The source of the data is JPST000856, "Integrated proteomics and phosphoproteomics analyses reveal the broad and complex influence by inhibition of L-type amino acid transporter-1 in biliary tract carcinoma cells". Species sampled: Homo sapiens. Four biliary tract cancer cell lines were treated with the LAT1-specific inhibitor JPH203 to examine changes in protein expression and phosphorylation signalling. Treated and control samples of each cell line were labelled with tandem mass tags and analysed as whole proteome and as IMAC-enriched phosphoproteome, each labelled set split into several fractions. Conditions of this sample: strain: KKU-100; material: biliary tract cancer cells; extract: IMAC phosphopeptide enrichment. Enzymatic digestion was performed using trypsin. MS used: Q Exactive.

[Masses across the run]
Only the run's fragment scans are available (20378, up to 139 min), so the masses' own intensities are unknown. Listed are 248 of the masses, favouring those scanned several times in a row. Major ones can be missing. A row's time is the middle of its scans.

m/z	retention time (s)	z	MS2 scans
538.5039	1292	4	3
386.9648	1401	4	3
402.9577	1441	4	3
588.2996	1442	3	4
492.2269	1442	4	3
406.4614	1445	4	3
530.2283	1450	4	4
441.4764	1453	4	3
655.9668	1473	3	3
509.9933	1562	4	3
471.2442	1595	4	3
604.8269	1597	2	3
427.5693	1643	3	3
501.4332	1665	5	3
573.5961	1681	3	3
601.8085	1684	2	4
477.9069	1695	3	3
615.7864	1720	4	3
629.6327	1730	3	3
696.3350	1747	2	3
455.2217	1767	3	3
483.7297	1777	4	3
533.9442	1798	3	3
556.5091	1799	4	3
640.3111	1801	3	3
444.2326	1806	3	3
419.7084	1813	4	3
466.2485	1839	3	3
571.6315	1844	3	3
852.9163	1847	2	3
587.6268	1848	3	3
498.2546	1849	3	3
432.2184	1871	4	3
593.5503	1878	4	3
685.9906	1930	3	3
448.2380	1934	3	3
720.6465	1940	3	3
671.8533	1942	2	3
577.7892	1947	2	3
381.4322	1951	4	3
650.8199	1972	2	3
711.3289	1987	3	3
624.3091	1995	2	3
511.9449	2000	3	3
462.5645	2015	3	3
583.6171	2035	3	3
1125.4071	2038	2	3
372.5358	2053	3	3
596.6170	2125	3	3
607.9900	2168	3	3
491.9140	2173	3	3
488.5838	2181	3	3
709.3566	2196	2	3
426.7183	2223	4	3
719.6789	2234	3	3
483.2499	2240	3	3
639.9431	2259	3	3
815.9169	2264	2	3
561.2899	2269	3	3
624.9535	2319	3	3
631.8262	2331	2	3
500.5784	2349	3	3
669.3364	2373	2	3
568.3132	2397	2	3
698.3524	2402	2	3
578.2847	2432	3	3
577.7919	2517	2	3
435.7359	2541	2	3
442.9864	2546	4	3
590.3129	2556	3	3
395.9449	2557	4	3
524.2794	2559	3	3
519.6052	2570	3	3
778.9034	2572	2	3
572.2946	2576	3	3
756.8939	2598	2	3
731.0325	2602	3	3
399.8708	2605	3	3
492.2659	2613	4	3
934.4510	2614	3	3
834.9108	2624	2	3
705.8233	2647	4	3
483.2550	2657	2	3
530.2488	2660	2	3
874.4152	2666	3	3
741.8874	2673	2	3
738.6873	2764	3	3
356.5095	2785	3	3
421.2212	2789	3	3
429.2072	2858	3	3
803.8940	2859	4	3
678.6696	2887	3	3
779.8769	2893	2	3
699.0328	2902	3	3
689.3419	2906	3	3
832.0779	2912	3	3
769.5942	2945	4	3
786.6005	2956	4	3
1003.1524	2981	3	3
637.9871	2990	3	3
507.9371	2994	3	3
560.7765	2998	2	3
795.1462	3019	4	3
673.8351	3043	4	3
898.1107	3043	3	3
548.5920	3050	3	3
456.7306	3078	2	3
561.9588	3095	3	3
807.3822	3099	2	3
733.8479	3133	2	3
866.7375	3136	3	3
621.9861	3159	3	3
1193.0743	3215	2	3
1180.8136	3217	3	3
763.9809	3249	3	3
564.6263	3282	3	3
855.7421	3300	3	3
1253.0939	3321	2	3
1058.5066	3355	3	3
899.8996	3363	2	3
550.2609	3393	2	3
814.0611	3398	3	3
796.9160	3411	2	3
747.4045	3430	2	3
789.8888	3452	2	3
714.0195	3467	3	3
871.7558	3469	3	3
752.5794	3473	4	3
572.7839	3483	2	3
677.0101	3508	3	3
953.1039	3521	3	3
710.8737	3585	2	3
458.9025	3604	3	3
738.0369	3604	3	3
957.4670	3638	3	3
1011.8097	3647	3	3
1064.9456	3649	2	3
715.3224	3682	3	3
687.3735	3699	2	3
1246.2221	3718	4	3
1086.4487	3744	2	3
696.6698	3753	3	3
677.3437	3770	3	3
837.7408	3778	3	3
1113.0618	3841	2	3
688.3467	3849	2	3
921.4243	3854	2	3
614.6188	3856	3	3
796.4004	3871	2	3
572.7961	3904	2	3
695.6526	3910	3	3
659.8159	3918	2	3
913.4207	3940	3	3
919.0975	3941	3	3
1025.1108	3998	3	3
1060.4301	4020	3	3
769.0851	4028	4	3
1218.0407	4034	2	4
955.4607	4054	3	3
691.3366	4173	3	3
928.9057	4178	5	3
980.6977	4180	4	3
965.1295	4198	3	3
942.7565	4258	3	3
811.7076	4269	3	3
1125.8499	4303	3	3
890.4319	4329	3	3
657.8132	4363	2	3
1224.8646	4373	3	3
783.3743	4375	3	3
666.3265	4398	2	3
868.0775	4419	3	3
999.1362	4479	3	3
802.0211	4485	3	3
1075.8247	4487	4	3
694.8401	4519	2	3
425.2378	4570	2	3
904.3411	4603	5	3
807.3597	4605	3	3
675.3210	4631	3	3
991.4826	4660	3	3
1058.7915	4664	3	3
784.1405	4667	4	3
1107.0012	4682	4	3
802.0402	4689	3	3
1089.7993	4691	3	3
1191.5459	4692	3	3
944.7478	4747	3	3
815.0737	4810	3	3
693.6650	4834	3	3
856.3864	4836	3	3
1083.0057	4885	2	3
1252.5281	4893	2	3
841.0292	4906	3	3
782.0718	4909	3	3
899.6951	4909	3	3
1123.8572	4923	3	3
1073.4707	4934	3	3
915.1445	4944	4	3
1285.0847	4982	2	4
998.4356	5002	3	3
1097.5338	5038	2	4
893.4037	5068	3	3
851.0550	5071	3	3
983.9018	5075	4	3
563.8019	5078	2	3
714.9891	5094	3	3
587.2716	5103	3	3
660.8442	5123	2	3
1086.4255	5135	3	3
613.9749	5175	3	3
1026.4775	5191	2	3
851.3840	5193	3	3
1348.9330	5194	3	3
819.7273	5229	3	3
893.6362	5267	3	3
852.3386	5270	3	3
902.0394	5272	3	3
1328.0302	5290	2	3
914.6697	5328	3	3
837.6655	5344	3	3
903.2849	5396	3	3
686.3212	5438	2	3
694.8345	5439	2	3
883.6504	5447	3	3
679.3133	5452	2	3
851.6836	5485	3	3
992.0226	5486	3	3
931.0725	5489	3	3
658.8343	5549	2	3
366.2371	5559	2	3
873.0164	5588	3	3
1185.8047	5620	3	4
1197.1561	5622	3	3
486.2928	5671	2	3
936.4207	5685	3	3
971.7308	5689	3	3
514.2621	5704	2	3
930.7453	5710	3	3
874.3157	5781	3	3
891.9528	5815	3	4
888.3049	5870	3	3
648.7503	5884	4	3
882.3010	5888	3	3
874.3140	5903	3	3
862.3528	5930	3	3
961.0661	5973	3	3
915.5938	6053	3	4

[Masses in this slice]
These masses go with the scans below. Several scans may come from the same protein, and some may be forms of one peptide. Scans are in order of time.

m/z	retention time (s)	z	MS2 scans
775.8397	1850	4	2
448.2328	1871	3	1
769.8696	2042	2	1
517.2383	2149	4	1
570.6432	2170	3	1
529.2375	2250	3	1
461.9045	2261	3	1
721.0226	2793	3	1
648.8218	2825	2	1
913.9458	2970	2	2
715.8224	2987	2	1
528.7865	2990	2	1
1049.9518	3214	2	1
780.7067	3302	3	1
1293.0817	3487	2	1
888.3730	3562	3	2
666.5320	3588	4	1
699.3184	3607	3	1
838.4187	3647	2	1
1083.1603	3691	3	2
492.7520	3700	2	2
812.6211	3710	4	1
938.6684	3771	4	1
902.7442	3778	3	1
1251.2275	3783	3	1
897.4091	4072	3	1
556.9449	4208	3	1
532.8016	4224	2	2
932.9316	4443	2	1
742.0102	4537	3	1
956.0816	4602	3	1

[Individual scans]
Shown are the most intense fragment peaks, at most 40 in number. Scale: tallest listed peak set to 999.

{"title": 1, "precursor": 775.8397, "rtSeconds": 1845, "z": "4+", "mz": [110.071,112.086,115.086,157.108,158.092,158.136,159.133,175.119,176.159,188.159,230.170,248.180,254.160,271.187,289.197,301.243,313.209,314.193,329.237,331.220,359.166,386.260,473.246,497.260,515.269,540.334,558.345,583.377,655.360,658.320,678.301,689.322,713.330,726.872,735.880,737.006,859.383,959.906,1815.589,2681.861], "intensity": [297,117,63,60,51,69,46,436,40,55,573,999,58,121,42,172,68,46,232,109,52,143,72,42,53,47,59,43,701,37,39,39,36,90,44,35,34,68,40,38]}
Best candidate: not identified

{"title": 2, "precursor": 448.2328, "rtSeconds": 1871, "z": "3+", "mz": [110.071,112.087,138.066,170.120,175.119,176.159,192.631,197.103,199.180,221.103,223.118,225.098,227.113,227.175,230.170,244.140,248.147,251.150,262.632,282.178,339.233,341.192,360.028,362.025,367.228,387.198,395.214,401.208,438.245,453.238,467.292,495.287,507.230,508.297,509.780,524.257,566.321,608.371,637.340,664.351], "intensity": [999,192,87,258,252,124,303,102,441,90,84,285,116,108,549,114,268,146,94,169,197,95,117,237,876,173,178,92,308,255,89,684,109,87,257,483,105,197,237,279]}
Best candidate: (+229.16)-HQLIHT(+79.97)RE - 50%; alternatively (+229.16)-HQIIHT(+79.97)RE - 50%
I/L variants: identical fragment masses.
Fragment annotation (best match): 110.071 imm. H; 112.087 imm. R-NH3; 199.180 int(LI-CO); 227.175 int(LI); 230.170 intact tag; 248.147 b2²⁺; 251.150 int(IH); 262.632 y4-H3PO4²⁺; 339.233 a1; 367.228 b1; 387.198 y3-H3PO4; 467.292 a2; 495.287 b2; 524.257 y4-H3PO4; 608.371 b3; 637.340 y5-H3PO4

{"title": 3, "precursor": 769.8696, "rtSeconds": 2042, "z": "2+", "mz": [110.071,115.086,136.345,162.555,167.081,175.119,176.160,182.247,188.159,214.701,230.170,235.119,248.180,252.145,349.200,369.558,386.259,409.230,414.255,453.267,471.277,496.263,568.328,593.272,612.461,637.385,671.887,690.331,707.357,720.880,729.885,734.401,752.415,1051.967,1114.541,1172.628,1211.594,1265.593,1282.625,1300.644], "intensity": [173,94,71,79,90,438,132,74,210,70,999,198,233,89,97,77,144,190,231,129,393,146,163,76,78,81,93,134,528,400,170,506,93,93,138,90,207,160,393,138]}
Best candidate: (+229.16)-PSGPPS(+79.97)PNSPHR - 99%
Fragment annotation: 110.071 imm. H; 175.119 y1; 230.170 intact tag; 235.119 int(PH); 386.259 a2; 409.230 y3; 414.255 b2; 453.267 b3-H2O; 471.277 b3; 496.263 y4; 568.328 b4; 690.331 y6-NH3; 707.357 y6; 720.880 p-H3PO4²⁺; 734.401 b6-H3PO4; 1114.541 y11-H3PO4

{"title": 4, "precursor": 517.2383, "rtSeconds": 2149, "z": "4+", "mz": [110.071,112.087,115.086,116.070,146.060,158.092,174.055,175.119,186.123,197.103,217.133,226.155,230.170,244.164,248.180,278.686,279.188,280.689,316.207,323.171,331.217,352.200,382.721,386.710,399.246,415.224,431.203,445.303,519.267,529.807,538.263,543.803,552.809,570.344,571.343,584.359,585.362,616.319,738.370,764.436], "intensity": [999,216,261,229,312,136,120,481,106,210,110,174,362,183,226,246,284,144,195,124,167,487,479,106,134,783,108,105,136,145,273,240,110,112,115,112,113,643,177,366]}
Best candidate: unassigned

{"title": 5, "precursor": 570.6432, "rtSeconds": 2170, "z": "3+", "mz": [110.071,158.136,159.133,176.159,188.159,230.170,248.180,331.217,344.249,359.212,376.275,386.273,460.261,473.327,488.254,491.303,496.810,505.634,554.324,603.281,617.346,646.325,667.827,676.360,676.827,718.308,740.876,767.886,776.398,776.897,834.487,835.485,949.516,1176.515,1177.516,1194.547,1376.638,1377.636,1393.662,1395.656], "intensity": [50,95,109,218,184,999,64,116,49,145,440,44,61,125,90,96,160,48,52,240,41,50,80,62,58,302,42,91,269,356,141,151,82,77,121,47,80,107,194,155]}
Best candidate: (+229.16)-EEDDSGK(+229.16)DK(+229.16) - 99%
Fragment annotation: 230.170 intact tag; 331.217 a1; 359.212 b1; 376.275 y1; 460.261 a2; 488.254 b2; 491.303 y2; 496.810 y5²⁺; 554.324 y6²⁺; 603.281 b3; 617.346 int(DSGK(+229.16)); 667.827 b8²⁺; 676.360 y8²⁺; 718.308 b4

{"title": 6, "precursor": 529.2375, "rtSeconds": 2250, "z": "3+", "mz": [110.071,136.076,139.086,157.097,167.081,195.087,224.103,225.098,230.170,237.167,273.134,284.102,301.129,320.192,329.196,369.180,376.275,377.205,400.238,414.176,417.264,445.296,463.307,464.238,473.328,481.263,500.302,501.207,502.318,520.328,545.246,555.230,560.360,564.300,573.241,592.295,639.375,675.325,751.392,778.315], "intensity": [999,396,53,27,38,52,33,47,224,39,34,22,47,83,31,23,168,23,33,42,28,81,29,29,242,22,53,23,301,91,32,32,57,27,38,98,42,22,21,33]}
Best candidate: (+42.01)-AYHSGYGAHGS(+79.97)K(+229.16) - 98%
Fragment annotation: 110.071 imm. H; 136.076 imm. Y; 195.087 int(HG); 225.098 int(HS); 230.170 intact tag; 273.134 int(YH-CO); 301.129 int(YH); 320.192 y4-H3PO4²⁺; 369.180 y4²⁺; 376.275 y1; 414.176 b3; 445.296 y2-H3PO4; 501.207 b4; 502.318 y3-H3PO4; 639.375 y4-H3PO4; 778.315 b7

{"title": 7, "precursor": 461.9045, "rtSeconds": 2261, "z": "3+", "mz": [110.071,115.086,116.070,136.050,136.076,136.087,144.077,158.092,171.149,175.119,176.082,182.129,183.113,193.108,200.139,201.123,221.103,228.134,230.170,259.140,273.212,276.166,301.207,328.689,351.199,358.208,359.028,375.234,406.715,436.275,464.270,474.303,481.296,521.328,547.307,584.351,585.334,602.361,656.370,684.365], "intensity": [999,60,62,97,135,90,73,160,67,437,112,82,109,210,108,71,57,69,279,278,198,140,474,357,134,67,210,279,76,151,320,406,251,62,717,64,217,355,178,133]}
Best candidate: (+229.16)-AYT(+79.97)HQVVTR - 99%
Fragment annotation: 110.071 imm. H; 136.076 imm. Y; 158.092 y1-NH3; 175.119 y1; 183.113 int(VT-H2O); 200.139 int(QV-CO); 201.123 int(VT); 228.134 int(QV); 230.170 intact tag; 259.140 y2-NH3; 273.212 a1; 276.166 y2; 301.207 b1; 358.208 y3-NH3; 375.234 y3; 406.715 b5-H3PO4²⁺; 436.275 a2; 464.270 b2; 474.303 y4; 547.307 b3-H3PO4; 584.351 y5-H2O; 585.334 y5-NH3; 602.361 y5; 684.365 b4-H3PO4

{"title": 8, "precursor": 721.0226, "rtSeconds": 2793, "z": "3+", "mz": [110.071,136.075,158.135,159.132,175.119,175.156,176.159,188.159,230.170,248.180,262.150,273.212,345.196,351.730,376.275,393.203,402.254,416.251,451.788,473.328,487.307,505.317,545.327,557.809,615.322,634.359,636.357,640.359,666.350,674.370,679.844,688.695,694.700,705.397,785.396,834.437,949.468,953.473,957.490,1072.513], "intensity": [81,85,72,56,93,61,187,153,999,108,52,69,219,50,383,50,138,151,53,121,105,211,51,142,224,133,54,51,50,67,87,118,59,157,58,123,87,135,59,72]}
Best candidate: (+229.16)-DK(+229.16)EVS(+79.97)DDEAEEK(+229.16) - 99%
Fragment annotation: 230.170 intact tag; 345.196 b1; 351.730 b2²⁺; 376.275 y1; 416.251 b3²⁺; 487.307 y2-H2O; 505.317 y2; 557.809 b6-H3PO4²⁺; 615.322 b7-H3PO4²⁺; 634.359 y3; 679.844 b8-H3PO4²⁺; 705.397 y4; 834.437 y5; 949.468 y6

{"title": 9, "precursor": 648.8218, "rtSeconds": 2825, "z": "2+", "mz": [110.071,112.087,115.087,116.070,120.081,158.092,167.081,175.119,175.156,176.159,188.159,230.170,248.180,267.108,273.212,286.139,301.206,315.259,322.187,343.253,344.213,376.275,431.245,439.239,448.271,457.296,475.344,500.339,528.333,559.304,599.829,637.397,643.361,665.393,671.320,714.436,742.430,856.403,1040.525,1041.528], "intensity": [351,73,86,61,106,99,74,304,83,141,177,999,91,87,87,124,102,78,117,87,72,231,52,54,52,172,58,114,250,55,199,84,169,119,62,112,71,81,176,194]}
Best candidate: (+229.16)-LNAHET(+79.97)FR - 99%
Fragment annotation: 110.071 imm. H; 112.087 imm. R-NH3; 120.081 imm. F; 158.092 y1-NH3; 175.119 y1; 230.170 intact tag; 315.259 a1; 322.187 y2; 343.253 b1; 439.239 b6-H3PO4²⁺; 457.296 b2; 500.339 a3; 528.333 b3; 599.829 p-H3PO4²⁺; 637.397 a4; 665.393 b4; 671.320 y5-H3PO4; 856.403 y7-H3PO4

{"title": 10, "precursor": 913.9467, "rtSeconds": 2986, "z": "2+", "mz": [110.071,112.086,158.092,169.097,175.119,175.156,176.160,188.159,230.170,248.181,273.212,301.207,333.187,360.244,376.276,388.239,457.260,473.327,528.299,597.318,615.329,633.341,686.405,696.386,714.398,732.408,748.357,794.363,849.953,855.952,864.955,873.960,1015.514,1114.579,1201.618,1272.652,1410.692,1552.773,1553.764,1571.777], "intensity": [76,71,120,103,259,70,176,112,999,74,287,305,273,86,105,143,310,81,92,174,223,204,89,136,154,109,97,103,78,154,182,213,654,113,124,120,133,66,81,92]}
Best candidate: (+229.16)-ASS(+79.97)ASVPAVGASAEGTR - 98%
Fragment annotation: 112.086 imm. R-NH3; 158.092 y1-NH3; 169.097 int(PA); 175.119 y1; 230.170 intact tag; 273.212 a1; 301.207 b1; 333.187 y3; 360.244 a2; 388.239 b2; 457.260 b3-H3PO4; 528.299 b4-H3PO4; 615.329 b5-H3PO4; 714.398 b6-H3PO4; 748.357 y8; 794.363 b6-H2O; 864.955 p-H3PO4²⁺; 1015.514 y11; 1114.579 y12; 1201.618 y13; 1272.652 y14

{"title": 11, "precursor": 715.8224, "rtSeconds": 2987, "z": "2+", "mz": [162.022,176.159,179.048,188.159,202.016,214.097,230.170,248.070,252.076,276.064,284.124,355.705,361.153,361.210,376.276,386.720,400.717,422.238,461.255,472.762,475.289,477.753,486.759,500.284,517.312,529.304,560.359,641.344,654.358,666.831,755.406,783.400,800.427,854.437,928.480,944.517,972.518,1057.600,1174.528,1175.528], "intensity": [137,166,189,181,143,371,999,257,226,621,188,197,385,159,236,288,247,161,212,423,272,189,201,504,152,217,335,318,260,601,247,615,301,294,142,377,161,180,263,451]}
Best candidate: (+229.16)-MRPGEATLS(+79.97)C(+57.02) - 99%
Fragment annotation: 179.048 y1; 230.170 intact tag; 248.070 y2-H3PO4; 284.124 int(PGE); 361.153 y3-H3PO4; 361.210 b1; 400.717 b5²⁺; 477.753 b7-H2O²⁺; 486.759 b7²⁺; 500.284 b2-NH3; 517.312 b2; 654.358 b4-NH3; 666.831 p-H3PO4²⁺; 783.400 b5-NH3; 800.427 b5; 854.437 b6-NH3; 944.517 a7; 972.518 b7

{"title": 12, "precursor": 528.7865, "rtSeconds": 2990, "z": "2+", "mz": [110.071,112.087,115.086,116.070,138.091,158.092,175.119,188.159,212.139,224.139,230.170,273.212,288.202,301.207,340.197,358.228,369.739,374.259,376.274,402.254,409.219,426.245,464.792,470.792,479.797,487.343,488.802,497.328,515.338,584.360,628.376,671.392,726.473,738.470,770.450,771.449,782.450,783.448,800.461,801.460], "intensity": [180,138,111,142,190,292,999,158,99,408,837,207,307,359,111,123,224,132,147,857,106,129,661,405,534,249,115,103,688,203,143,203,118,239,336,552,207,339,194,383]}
Best candidate: (+229.16)-ATLSS(+79.97)IR - 70%; alternatively (+229.16)-ATLS(+79.97)SIR - 30%
The site of the modification is ambiguous.
Fragment annotation (best match): 112.087 imm. R-NH3; 158.092 y1-NH3; 175.119 y1; 230.170 intact tag; 273.212 a1; 288.202 y2; 301.207 b1; 374.259 a2; 402.254 b2; 479.797 p-H3PO4²⁺; 487.343 a3; 497.328 b3-H2O; 515.338 b3; 584.360 b4-H2O; 671.392 b5-H3PO4

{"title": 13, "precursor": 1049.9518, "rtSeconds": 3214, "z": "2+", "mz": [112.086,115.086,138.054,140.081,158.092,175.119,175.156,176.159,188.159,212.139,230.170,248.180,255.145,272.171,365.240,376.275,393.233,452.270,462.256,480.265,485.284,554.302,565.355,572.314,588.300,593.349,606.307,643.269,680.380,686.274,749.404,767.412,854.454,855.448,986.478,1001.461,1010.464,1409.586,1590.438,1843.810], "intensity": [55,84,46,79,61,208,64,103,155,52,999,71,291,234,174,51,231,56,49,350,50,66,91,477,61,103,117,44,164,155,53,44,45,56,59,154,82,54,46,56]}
Best candidate: (+229.16)-YSISSSC(+57.02)S(+79.97)SSGDSGGVPR - 35%; alternatively (+229.16)-YSISSSC(+57.02)SS(+79.97)SGDSGGVPR - 30%; alternatively (+229.16)-YSISSSC(+57.02)SSS(+79.97)GDSGGVPR - 25%; alternatively (+229.16)-YSISSS(+79.97)C(+57.02)SSSGDSGGVPR - 5%
The site of the modification is ambiguous.
Fragment annotation (best match): 112.086 imm. R-NH3; 158.092 y1-NH3; 175.119 y1; 230.170 intact tag; 255.145 y2-NH3; 272.171 y2; 365.240 a1; 393.233 b1; 452.270 a2; 462.256 b2-H2O; 480.265 b2; 485.284 y5; 554.302 y6-H2O; 565.355 a3; 572.314 y6; 593.349 b3; 680.380 b4; 749.404 b5-H2O; 767.412 b5

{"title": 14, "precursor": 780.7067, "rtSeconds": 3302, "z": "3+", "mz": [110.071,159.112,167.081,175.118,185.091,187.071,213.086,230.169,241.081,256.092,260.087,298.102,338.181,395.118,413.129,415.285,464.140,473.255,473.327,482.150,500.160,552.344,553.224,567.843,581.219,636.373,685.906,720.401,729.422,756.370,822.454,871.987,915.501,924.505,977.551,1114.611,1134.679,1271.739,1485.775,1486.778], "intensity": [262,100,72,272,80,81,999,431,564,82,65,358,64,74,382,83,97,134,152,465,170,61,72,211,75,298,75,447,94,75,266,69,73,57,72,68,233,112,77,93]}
Best candidate: (+42.01)-S(+79.97)EGDSVGESVHGK(+229.16)PSVVYR - 99%
Fragment annotation: 110.071 imm. H; 167.081 int(PS-H2O); 175.118 y1; 185.091 int(PS); 187.071 int(EG); 230.169 intact tag; 241.081 b2-H3PO4; 260.087 int(GDS); 298.102 b3-H3PO4; 338.181 y2; 413.129 b4-H3PO4; 415.285 int(GK(+229.16)); 500.160 b5-H3PO4; 552.344 int(HGK(+229.16)); 567.843 y8²⁺; 636.373 y9²⁺; 685.906 y10²⁺; 720.401 y6; 729.422 y11²⁺; 822.454 y13²⁺; 871.987 y14²⁺; 915.501 y15²⁺; 1134.679 y8; 1271.739 y9

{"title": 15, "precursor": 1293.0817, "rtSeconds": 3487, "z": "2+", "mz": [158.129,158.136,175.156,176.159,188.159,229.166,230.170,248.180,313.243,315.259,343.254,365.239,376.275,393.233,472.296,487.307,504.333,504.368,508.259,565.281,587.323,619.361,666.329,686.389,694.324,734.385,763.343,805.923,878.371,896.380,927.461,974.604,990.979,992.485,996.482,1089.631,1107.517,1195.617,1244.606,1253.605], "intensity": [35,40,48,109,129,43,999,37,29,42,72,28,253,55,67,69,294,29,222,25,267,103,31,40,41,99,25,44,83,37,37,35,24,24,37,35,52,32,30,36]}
Best candidate: (+229.16)-IEDVGS(+79.97)DEEDDS(+79.97)GK(+229.16)DK(+229.16) - 99%
Fragment annotation: 230.170 intact tag; 315.259 a1; 343.254 b1; 376.275 y1; 472.296 b2; 587.323 b3; 686.389 b4; 927.461 b7-H3PO4; 974.604 y5-H3PO4; 1089.631 y6-H3PO4

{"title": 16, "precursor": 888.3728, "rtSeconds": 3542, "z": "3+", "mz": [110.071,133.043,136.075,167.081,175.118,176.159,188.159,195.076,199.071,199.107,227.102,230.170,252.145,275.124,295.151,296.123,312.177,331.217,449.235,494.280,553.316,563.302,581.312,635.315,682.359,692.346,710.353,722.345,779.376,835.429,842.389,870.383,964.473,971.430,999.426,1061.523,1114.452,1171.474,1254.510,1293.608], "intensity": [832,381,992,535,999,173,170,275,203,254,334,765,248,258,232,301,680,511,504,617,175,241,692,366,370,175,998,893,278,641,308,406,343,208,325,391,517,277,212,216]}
Best candidate: (+229.16)-TYSEC(+57.02)EDGTYS(+79.97)PEISWHHR - 98%
Fragment annotation: 110.071 imm. H; 133.043 imm. C(cam); 136.075 imm. Y; 175.118 y1; 199.107 int(PE-CO); 227.102 int(PE); 230.170 intact tag; 275.124 int(HH); 295.151 y2-NH3; 312.177 y2; 331.217 b1; 449.235 y3; 494.280 b2; 553.316 a3; 563.302 b3-H2O; 581.312 b3; 635.315 y4; 682.359 a4; 692.346 b4-H2O; 710.353 b4; 722.345 y5; 835.429 y6; 842.389 a5; 870.383 b5; 964.473 y7; 971.430 a6; 999.426 b6; 1061.523 y8; 1114.452 b7; 1171.474 b8; 1254.510 b9-H2O; 1293.608 y10-H3PO4

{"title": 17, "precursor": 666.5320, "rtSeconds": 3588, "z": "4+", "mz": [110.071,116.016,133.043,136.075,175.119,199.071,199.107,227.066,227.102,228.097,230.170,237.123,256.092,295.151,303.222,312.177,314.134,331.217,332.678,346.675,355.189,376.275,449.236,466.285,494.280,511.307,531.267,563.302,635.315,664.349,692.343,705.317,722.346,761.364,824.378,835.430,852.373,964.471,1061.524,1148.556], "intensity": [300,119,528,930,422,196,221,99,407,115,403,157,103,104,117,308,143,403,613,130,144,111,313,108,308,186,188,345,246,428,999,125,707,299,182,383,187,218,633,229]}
Same neutral mass as scan 16, at another charge. A modification may sit on another residue here, which would move the fragments between the two sites. The peaks in common include that scan's y1, y2, y3, y4, y5, y6, y7 and y8.
Best candidate: (+229.16)-TYS(+79.97)EC(+57.02)EDGTYSPEISWHHR - 99%
Fragment annotation: 110.071 imm. H; 133.043 imm. C(cam); 136.075 imm. Y; 175.119 y1; 199.107 int(PE-CO); 227.102 int(PE); 230.170 intact tag; 295.151 y2-NH3; 303.222 a1; 312.177 y2; 314.134 int(SPE); 331.217 b1; 449.236 y3; 466.285 a2; 494.280 b2; 531.267 y8²⁺; 563.302 b3-H3PO4; 635.315 y4; 692.343 b4-H3PO4; 705.317 y5-NH3; 722.346 y5; 835.430 y6; 852.373 b5-H3PO4; 964.471 y7; 1061.524 y8; 1148.556 y9

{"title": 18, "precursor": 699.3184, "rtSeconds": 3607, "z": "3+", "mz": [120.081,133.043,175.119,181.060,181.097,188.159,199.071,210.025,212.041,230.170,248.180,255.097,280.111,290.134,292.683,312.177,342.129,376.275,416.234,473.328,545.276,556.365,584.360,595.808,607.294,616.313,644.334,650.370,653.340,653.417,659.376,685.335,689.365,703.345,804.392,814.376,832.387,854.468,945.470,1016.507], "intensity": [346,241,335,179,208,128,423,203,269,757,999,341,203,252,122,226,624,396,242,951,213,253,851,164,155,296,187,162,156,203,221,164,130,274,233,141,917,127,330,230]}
Best candidate: no confident match

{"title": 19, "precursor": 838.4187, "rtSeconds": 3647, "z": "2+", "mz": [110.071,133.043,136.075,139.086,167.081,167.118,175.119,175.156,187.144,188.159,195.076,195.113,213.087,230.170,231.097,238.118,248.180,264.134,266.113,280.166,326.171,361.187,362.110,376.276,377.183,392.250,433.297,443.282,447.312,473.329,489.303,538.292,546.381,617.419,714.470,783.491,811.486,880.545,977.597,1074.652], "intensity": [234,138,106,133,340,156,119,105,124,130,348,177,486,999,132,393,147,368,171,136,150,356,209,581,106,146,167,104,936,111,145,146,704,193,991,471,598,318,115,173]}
Best candidate: (+42.01)-STLC(+57.02)PPPS(+79.97)PAVAK(+229.16) - 99%
Fragment annotation: 133.043 imm. C(cam); 167.118 int(PP-CO); 195.113 int(PP); 213.087 b2-H2O; 230.170 intact tag; 231.097 b2; 326.171 b3-H2O; 362.110 int(PPS(+79.97)); 376.276 y1; 392.250 y6-H3PO4²⁺; 447.312 y2; 489.303 y8-H3PO4²⁺; 538.292 y8²⁺; 546.381 y3; 617.419 y4; 714.470 y5; 783.491 y6-H3PO4; 880.545 y7-H3PO4; 977.597 y8-H3PO4; 1074.652 y9-H3PO4

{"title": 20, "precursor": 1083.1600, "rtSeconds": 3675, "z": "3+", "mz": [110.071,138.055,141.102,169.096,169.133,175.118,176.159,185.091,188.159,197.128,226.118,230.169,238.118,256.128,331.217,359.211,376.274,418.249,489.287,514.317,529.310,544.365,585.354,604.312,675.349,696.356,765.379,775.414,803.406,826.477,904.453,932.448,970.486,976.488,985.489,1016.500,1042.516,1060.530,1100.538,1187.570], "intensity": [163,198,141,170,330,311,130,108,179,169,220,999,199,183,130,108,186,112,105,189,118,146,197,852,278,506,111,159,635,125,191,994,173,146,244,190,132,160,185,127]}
Best candidate: (+229.16)-TSADAQEPASPVVSPQQS(+79.97)PPTS(+79.97)PHTWR - 55%; alternatively (+229.16)-TSADAQEPASPVVS(+79.97)PQQSPPTS(+79.97)PHTWR - 40%
The site of the modification is ambiguous.
Fragment annotation (best match): 110.071 imm. H; 141.102 int(PA-CO); 169.096 int(PA); 169.133 int(PV-CO); 175.118 y1; 185.091 int(SP); 197.128 int(PV); 226.118 int(PQ); 230.169 intact tag; 238.118 int(PAS-H2O); 256.128 int(PAS); 331.217 b1; 418.249 b2; 489.287 b3; 604.312 b4; 675.349 b5; 696.356 y5; 765.379 y6-H3PO4; 775.414 a6; 803.406 b6; 904.453 a7; 932.448 b7; 1060.530 y9-H3PO4; 1100.538 b9; 1187.570 b10

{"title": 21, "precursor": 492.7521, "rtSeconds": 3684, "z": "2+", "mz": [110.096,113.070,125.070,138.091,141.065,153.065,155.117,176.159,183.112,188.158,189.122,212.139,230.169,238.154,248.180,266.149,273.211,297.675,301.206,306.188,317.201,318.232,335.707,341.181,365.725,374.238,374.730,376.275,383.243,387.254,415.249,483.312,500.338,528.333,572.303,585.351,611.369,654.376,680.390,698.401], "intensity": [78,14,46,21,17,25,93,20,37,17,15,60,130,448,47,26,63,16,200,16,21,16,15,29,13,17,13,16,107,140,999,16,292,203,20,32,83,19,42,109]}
Best candidate: (+229.16)-ANIT(+79.97)SLG - 70%; alternatively (+229.16)-ANITS(+79.97)LG - 25%
The site of the modification is ambiguous.
Fragment annotation (best match): 189.122 y2; 230.169 intact tag; 273.211 a1; 301.206 b1; 387.254 a2; 415.249 b2; 500.338 a3; 528.333 b3; 611.369 b4-H3PO4; 698.401 b5-H3PO4

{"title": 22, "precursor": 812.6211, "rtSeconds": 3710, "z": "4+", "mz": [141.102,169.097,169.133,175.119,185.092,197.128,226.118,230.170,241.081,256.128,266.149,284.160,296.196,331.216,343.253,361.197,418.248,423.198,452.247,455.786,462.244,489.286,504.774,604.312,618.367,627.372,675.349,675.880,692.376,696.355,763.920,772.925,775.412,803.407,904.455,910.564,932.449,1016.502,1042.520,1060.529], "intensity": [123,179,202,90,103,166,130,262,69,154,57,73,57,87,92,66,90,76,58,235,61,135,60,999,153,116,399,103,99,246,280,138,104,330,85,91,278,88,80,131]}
Best candidate: (+229.16)-TSADAQEPAS(+79.97)PVVSPQQSPPTS(+79.97)PHTWR - 30%; alternatively (+229.16)-TSADAQEPASPVVSPQQS(+79.97)PPTS(+79.97)PHTWR - 25%; alternatively (+229.16)-TSADAQEPASPVVS(+79.97)PQQSPPTS(+79.97)PHTWR - 20%; alternatively another sequence or form - 25%
The site of the modification is ambiguous.
Fragment annotation (best match): 141.102 int(PA-CO); 169.097 int(PA); 169.133 int(PV-CO); 175.119 y1; 185.092 int(SP); 197.128 int(PV); 226.118 int(PQ); 230.170 intact tag; 266.149 int(VSP-H2O); 284.160 int(VSP); 296.196 int(PVV); 331.216 b1; 361.197 y2; 418.248 b2; 462.244 y3; 489.286 b3; 604.312 b4; 675.349 b5; 696.355 y5; 775.412 a6; 803.407 b6; 904.455 a7; 932.449 b7; 1060.529 y9-H3PO4

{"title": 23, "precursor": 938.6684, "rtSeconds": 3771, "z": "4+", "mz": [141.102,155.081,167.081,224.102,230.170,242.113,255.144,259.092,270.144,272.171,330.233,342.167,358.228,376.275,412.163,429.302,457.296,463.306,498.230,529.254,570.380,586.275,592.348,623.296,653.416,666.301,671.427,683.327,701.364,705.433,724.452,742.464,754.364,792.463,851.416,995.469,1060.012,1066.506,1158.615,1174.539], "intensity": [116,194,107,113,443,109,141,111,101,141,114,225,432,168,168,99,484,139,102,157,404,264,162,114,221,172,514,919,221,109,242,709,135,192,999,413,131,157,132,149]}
Best candidate: (+229.16)-QVLTAPGS(+79.97)AGQPRS(+79.97)EDEDSLEEAGSPAPGPC(+57.02)PR - 35%; alternatively (+229.16)-QVLTAPGS(+79.97)AGQPRSEDEDS(+79.97)LEEAGSPAPGPC(+57.02)PR - 35%; alternatively (+229.16)-QVLTAPGSAGQPRS(+79.97)EDEDS(+79.97)LEEAGSPAPGPC(+57.02)PR - 15%
The site of the modification is ambiguous.
Fragment annotation (best match): 155.081 int(PG); 224.102 int(GSP-H2O); 230.170 intact tag; 242.113 int(GSP); 255.144 y2-NH3; 259.092 int(EE); 270.144 int(TAP); 272.171 y2; 330.233 a1; 342.167 y6²⁺; 358.228 b1; 412.163 int(PGPC(+57.02)); 429.302 a2; 457.296 b2; 529.254 y4; 570.380 b3; 586.275 y5; 653.416 b4-H2O; 666.301 y6-NH3; 671.427 b4; 683.327 y6; 724.452 b5-H2O; 742.464 b5; 754.364 y7; 851.416 y8; 995.469 y10; 1066.506 y11

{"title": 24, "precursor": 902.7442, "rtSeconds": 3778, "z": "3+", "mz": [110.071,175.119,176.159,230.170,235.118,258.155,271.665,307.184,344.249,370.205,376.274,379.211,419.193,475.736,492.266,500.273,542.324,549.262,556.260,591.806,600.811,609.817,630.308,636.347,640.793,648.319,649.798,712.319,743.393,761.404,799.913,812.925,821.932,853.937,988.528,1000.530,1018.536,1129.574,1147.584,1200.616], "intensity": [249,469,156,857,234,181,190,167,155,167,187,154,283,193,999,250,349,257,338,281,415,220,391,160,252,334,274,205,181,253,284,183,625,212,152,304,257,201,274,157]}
Best candidate: (+229.16)-RSS(+79.97)AGSLESNVEGSIISS(+79.97)PHM(+15.99)R - 50%; alternatively (+229.16)-RS(+79.97)SAGSLESNVEGSIISS(+79.97)PHM(+15.99)R - 15%; alternatively (+229.16)-RSS(+79.97)AGSLESNVEGSIIS(+79.97)SPHM(+15.99)R - 10%; alternatively (+229.16)-RSSAGS(+79.97)LESNVEGSIISS(+79.97)PHM(+15.99)R - 10%; alternatively another sequence or form - 15%
The site of the modification is ambiguous.
Fragment annotation (best match): 110.071 imm. H; 175.119 y1; 230.170 intact tag; 258.155 y2-CH4SO; 271.665 b3-H3PO4²⁺; 307.184 b4-H3PO4²⁺; 379.211 b6-H3PO4²⁺; 419.193 b6-H2O²⁺; 475.736 b7-H2O²⁺; 492.266 y4-CH4SO; 500.273 b8-H3PO4²⁺; 542.324 b3-H3PO4; 549.262 b8²⁺; 556.260 y4; 600.811 b10-H3PO4²⁺; 640.793 b10-H2O²⁺; 649.798 b10²⁺; 712.319 y6-H3PO4; 743.393 b13-H3PO4²⁺; 1200.616 b10-H3PO4

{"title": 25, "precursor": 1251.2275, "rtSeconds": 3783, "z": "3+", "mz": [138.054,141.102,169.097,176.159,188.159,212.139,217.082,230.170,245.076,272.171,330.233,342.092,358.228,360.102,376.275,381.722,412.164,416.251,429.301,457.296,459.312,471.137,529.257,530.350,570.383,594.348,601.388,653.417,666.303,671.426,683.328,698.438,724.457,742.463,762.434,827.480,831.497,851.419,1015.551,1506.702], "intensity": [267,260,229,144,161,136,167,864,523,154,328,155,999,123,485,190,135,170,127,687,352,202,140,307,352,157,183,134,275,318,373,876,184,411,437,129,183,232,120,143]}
Best candidate: (+229.16)-QVLTAPGS(+79.97)AGQPRSEDEDSLEEAGS(+79.97)PAPGPC(+57.02)PR - 65%; alternatively (+229.16)-QVLTAPGSAGQPRS(+79.97)EDEDSLEEAGS(+79.97)PAPGPC(+57.02)PR - 15%; alternatively another sequence or form - 20%
The site of the modification is ambiguous.
Fragment annotation (best match): 141.102 int(AP-CO); 169.097 int(AP); 217.082 int(SE); 230.170 intact tag; 245.076 int(ED); 272.171 y2; 330.233 a1; 342.092 int(DED-H2O); 358.228 b1; 360.102 int(DED); 412.164 int(PGPC(+57.02)); 429.301 a2; 457.296 b2; 529.257 y4; 570.383 b3; 653.417 b4-H2O; 666.303 y6-NH3; 671.426 b4; 683.328 y6; 724.457 b5-H2O; 742.463 b5; 851.419 y8; 1506.702 y15-H3PO4

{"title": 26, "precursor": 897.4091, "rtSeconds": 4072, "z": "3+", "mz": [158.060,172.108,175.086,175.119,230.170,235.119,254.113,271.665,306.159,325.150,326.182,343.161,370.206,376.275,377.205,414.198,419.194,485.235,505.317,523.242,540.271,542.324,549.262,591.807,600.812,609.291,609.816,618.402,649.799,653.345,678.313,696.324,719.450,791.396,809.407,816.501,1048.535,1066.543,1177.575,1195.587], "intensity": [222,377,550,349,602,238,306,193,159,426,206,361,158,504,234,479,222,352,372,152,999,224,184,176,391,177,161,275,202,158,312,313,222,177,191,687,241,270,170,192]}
Best candidate: (+229.16)-RSS(+79.97)AGSLESNVEGSIISS(+79.97)PHMR - 65%; alternatively (+229.16)-RS(+79.97)SAGSLESNVEGSIISS(+79.97)PHMR - 25%; alternatively (+229.16)-RSSAGS(+79.97)LESNVEGSIISS(+79.97)PHMR - 5%
The site of the modification is ambiguous.
Fragment annotation (best match): 175.119 y1; 230.170 intact tag; 271.665 b3-H3PO4²⁺; 306.159 y2; 325.150 int(NVE-H2O); 343.161 int(NVE); 419.194 b6-H2O²⁺; 523.242 y4-NH3; 540.271 y4; 542.324 b3-H3PO4; 549.262 b8²⁺; 600.812 b10-H3PO4²⁺; 609.291 y5-H3PO4; 649.799 b10²⁺; 696.324 y6-H3PO4; 809.407 y7-H3PO4; 1066.543 y10-H3PO4; 1195.587 y11-H3PO4

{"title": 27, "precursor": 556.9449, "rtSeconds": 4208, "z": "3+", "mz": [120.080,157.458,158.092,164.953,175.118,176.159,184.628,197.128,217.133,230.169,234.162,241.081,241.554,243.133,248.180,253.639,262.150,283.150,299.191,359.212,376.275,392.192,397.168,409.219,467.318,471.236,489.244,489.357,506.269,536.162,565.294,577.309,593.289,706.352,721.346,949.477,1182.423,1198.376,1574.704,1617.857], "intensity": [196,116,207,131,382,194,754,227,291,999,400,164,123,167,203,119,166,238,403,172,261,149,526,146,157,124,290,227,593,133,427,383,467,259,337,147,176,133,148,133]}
Best candidate: (+229.16)-S(+79.97)PVQLEEAPFSR - 99%
Fragment annotation: 120.080 imm. F; 158.092 y1-NH3; 175.118 y1; 197.128 int(PV); 230.169 intact tag; 243.133 int(LE); 253.639 y4²⁺; 262.150 y2; 392.192 y3-NH3; 397.168 b1; 409.219 y3; 489.244 y4-NH3; 506.269 y4; 565.294 a3; 577.309 y5; 593.289 b3; 706.352 y6; 721.346 b4

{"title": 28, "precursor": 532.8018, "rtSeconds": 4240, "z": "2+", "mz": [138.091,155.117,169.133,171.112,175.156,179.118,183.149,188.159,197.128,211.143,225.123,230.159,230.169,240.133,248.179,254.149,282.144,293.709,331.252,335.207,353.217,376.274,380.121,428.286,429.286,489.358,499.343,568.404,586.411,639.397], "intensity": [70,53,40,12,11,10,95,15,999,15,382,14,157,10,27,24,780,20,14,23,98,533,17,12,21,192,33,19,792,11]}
Best candidate: (+42.01)-S(+79.97)IGVPIK(+229.16) - 99%
Fragment annotation: 169.133 int(VP-CO); 171.112 int(IG); 183.149 int(PI-CO); 197.128 int(VP); 211.143 int(PI); 225.123 b2-H3PO4; 230.169 intact tag; 254.149 int(GVP); 282.144 b3-H3PO4; 376.274 y1; 380.121 b3; 489.358 y2; 568.404 y3-H2O; 586.411 y3

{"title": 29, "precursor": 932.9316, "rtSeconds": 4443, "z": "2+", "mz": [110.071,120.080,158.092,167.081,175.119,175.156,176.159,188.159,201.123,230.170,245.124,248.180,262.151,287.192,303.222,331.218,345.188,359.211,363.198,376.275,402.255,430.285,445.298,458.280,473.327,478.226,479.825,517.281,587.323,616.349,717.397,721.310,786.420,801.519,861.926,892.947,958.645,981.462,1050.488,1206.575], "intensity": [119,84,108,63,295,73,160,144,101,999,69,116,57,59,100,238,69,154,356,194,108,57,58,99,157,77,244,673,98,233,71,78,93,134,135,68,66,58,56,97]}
Best candidate: (+229.16)-TADVTS(+79.97)LFGGEDTSR - 99%
Fragment annotation: 120.080 imm. F; 158.092 y1-NH3; 175.119 y1; 201.123 int(VT); 230.170 intact tag; 245.124 y2-NH3; 262.151 y2; 303.222 a1; 331.218 b1; 345.188 y3-H2O; 363.198 y3; 402.255 b2; 478.226 y4; 517.281 b3; 616.349 b4; 717.397 b5; 721.310 y7; 786.420 b6-H3PO4; 981.462 y9; 1050.488 y10-H3PO4

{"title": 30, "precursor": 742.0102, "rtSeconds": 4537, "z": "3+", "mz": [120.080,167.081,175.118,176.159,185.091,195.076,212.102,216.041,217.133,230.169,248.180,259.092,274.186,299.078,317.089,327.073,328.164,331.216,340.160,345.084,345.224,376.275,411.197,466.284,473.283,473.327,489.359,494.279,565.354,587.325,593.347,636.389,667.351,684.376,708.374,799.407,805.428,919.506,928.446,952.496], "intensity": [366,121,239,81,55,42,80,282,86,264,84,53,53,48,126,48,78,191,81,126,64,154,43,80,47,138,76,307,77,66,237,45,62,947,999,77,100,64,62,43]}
Best candidate: (+229.16)-TYVDPFTY(+79.97)EDPNQAVR - 60%; alternatively (+229.16)-TYVDPFT(+79.97)YEDPNQAVR - 35%
The site of the modification is ambiguous.
Fragment annotation (best match): 120.080 imm. F; 175.118 y1; 212.102 int(PN); 216.041 imm. Y(ph); 230.169 intact tag; 274.186 y2; 317.089 int(TY(+79.97)-CO); 327.073 int(TY(+79.97)-H2O); 331.216 b1; 340.160 int(PNQ); 345.084 int(TY(+79.97)); 345.224 y3; 411.197 int(PNQA); 466.284 a2; 473.283 y4; 494.279 b2; 565.354 a3; 587.325 y5; 593.347 b3; 667.351 y6-NH3; 684.376 y6; 708.374 b4; 799.407 y7; 805.428 b5; 928.446 y8; 952.496 b6

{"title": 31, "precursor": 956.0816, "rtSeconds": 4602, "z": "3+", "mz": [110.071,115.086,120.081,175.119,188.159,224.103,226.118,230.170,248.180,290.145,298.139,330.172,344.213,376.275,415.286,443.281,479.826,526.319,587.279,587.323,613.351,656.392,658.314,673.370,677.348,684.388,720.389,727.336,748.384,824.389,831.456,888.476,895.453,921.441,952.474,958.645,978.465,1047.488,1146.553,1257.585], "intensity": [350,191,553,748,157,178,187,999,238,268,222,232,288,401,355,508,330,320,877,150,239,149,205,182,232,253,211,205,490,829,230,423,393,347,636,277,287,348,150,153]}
Best candidate: (+229.16)-NVM(+15.99)SAFGLTDDQVS(+79.97)GPPS(+79.97)APAEDR - 85%; alternatively (+229.16)-NVM(+15.99)SAFGLT(+79.97)DDQVSGPPS(+79.97)APAEDR - 10%
The site of the modification is ambiguous.
Fragment annotation (best match): 120.081 imm. F; 175.119 y1; 230.170 intact tag; 290.145 y2; 298.139 int(PAE); 344.213 b1; 415.286 a2; 443.281 b2; 526.319 b3-CH4SO; 587.279 y5; 613.351 b4-CH4SO; 658.314 y6; 677.348 b4; 684.388 b5-CH4SO; 720.389 a5; 727.336 y7-H3PO4; 748.384 b5; 824.389 y8-H3PO4; 831.456 b6-CH4SO; 888.476 b7-CH4SO; 895.453 b6; 921.441 y9-H3PO4; 952.474 b7; 978.465 y10-H3PO4

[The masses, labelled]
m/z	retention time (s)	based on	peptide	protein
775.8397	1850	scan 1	not assigned	-
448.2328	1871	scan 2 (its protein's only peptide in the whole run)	(+229.16)-HQLIHT(+79.97)RE (I or L uncertain)	ZNF716 (or a close relative) (rests on one peptide)
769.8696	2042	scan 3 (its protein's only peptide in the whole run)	(+229.16)-PSGPPS(+79.97)PNSPHR	CDC42BPB (rests on one peptide)
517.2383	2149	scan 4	not assigned	-
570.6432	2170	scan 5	(+229.16)-EEDDSGK(+229.16)DK(+229.16)	HSP90AB1 (or a close relative)
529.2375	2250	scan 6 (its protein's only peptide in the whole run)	(+42.01)-AYHSGYGAHGS(+79.97)K(+229.16)	YIF1A (rests on one peptide)
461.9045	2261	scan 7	(+229.16)-AYT(+79.97)HQVVTR	CDK7
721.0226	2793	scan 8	(+229.16)-DK(+229.16)EVS(+79.97)DDEAEEK(+229.16)	HSP90AA1
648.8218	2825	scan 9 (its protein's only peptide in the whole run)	(+229.16)-LNAHET(+79.97)FR	ITGB8 (rests on one peptide)
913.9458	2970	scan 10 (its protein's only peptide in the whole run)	(+229.16)-ASS(+79.97)ASVPAVGASAEGTR	PANK2 (rests on one peptide)
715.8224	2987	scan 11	(+229.16)-MRPGEATLS(+79.97)C(+57.02)	WDR4
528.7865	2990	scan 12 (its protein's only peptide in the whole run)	(+229.16)-ATLSS(+79.97)IR (site uncertain)	RPL28 (rests on one peptide)
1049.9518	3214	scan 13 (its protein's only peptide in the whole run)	(+229.16)-YSISSSC(+57.02)S(+79.97)SSGDSGGVPR (site uncertain)	ADCY9 (rests on one peptide)
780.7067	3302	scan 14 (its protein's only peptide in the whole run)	(+42.01)-S(+79.97)EGDSVGESVHGK(+229.16)PSVVYR	RER1 (rests on one peptide)
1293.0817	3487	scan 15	(+229.16)-IEDVGS(+79.97)DEEDDS(+79.97)GK(+229.16)DK(+229.16)	HSP90AB1 (or a close relative)
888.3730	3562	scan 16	(+229.16)-TYSEC(+57.02)EDGTYS(+79.97)PEISWHHR	PTDSS1
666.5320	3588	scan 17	(+229.16)-TYS(+79.97)EC(+57.02)EDGTYSPEISWHHR	PTDSS1
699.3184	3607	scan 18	not assigned	-
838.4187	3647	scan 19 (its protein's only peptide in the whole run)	(+42.01)-STLC(+57.02)PPPS(+79.97)PAVAK(+229.16)	C9orf72 (rests on one peptide)
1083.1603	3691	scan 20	(+229.16)-TSADAQEPASPVVSPQQS(+79.97)PPTS(+79.97)PHTWR (site uncertain)	REPS1
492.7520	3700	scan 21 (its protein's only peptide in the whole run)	(+229.16)-ANIT(+79.97)SLG (site uncertain)	DPYSL2 (rests on one peptide)
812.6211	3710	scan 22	(+229.16)-TSADAQEPAS(+79.97)PVVSPQQSPPTS(+79.97)PHTWR (only a guess)	REPS1, if the peptide is right
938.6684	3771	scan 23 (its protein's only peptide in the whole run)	(+229.16)-QVLTAPGS(+79.97)AGQPRS(+79.97)EDEDSLEEAGSPAPGPC(+57.02)PR (site uncertain)	KLHDC4 (rests on one peptide)
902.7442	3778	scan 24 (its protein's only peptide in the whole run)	(+229.16)-RSS(+79.97)AGSLESNVEGSIISS(+79.97)PHM(+15.99)R (site uncertain)	IQSEC1 (rests on one peptide)
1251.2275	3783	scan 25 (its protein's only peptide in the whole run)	(+229.16)-QVLTAPGS(+79.97)AGQPRSEDEDSLEEAGS(+79.97)PAPGPC(+57.02)PR (uncertain)	KLHDC4, if the peptide is right (rests on one peptide)
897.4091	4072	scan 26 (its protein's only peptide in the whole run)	(+229.16)-RSS(+79.97)AGSLESNVEGSIISS(+79.97)PHMR (site uncertain)	IQSEC1 (rests on one peptide)
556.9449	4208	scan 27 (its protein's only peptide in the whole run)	(+229.16)-S(+79.97)PVQLEEAPFSR	PPP1R12C (rests on one peptide)
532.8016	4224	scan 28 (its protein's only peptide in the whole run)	(+42.01)-S(+79.97)IGVPIK(+229.16)	SNRPD3 (rests on one peptide)
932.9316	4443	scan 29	(+229.16)-TADVTS(+79.97)LFGGEDTSR	PIK3C2A
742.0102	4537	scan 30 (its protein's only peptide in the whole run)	(+229.16)-TYVDPFTY(+79.97)EDPNQAVR (site uncertain)	EPHA4 (rests on one peptide)
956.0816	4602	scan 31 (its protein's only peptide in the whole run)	(+229.16)-NVM(+15.99)SAFGLTDDQVS(+79.97)GPPS(+79.97)APAEDR (site uncertain)	TFG (rests on one peptide)

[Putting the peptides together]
- Scans 5 and 15: 2 peptides of Heat shock protein HSP 90-beta (HSP90AB1, P08238). These scans cover residues 250-265 of its 724 residues. Each could also come from a close relative.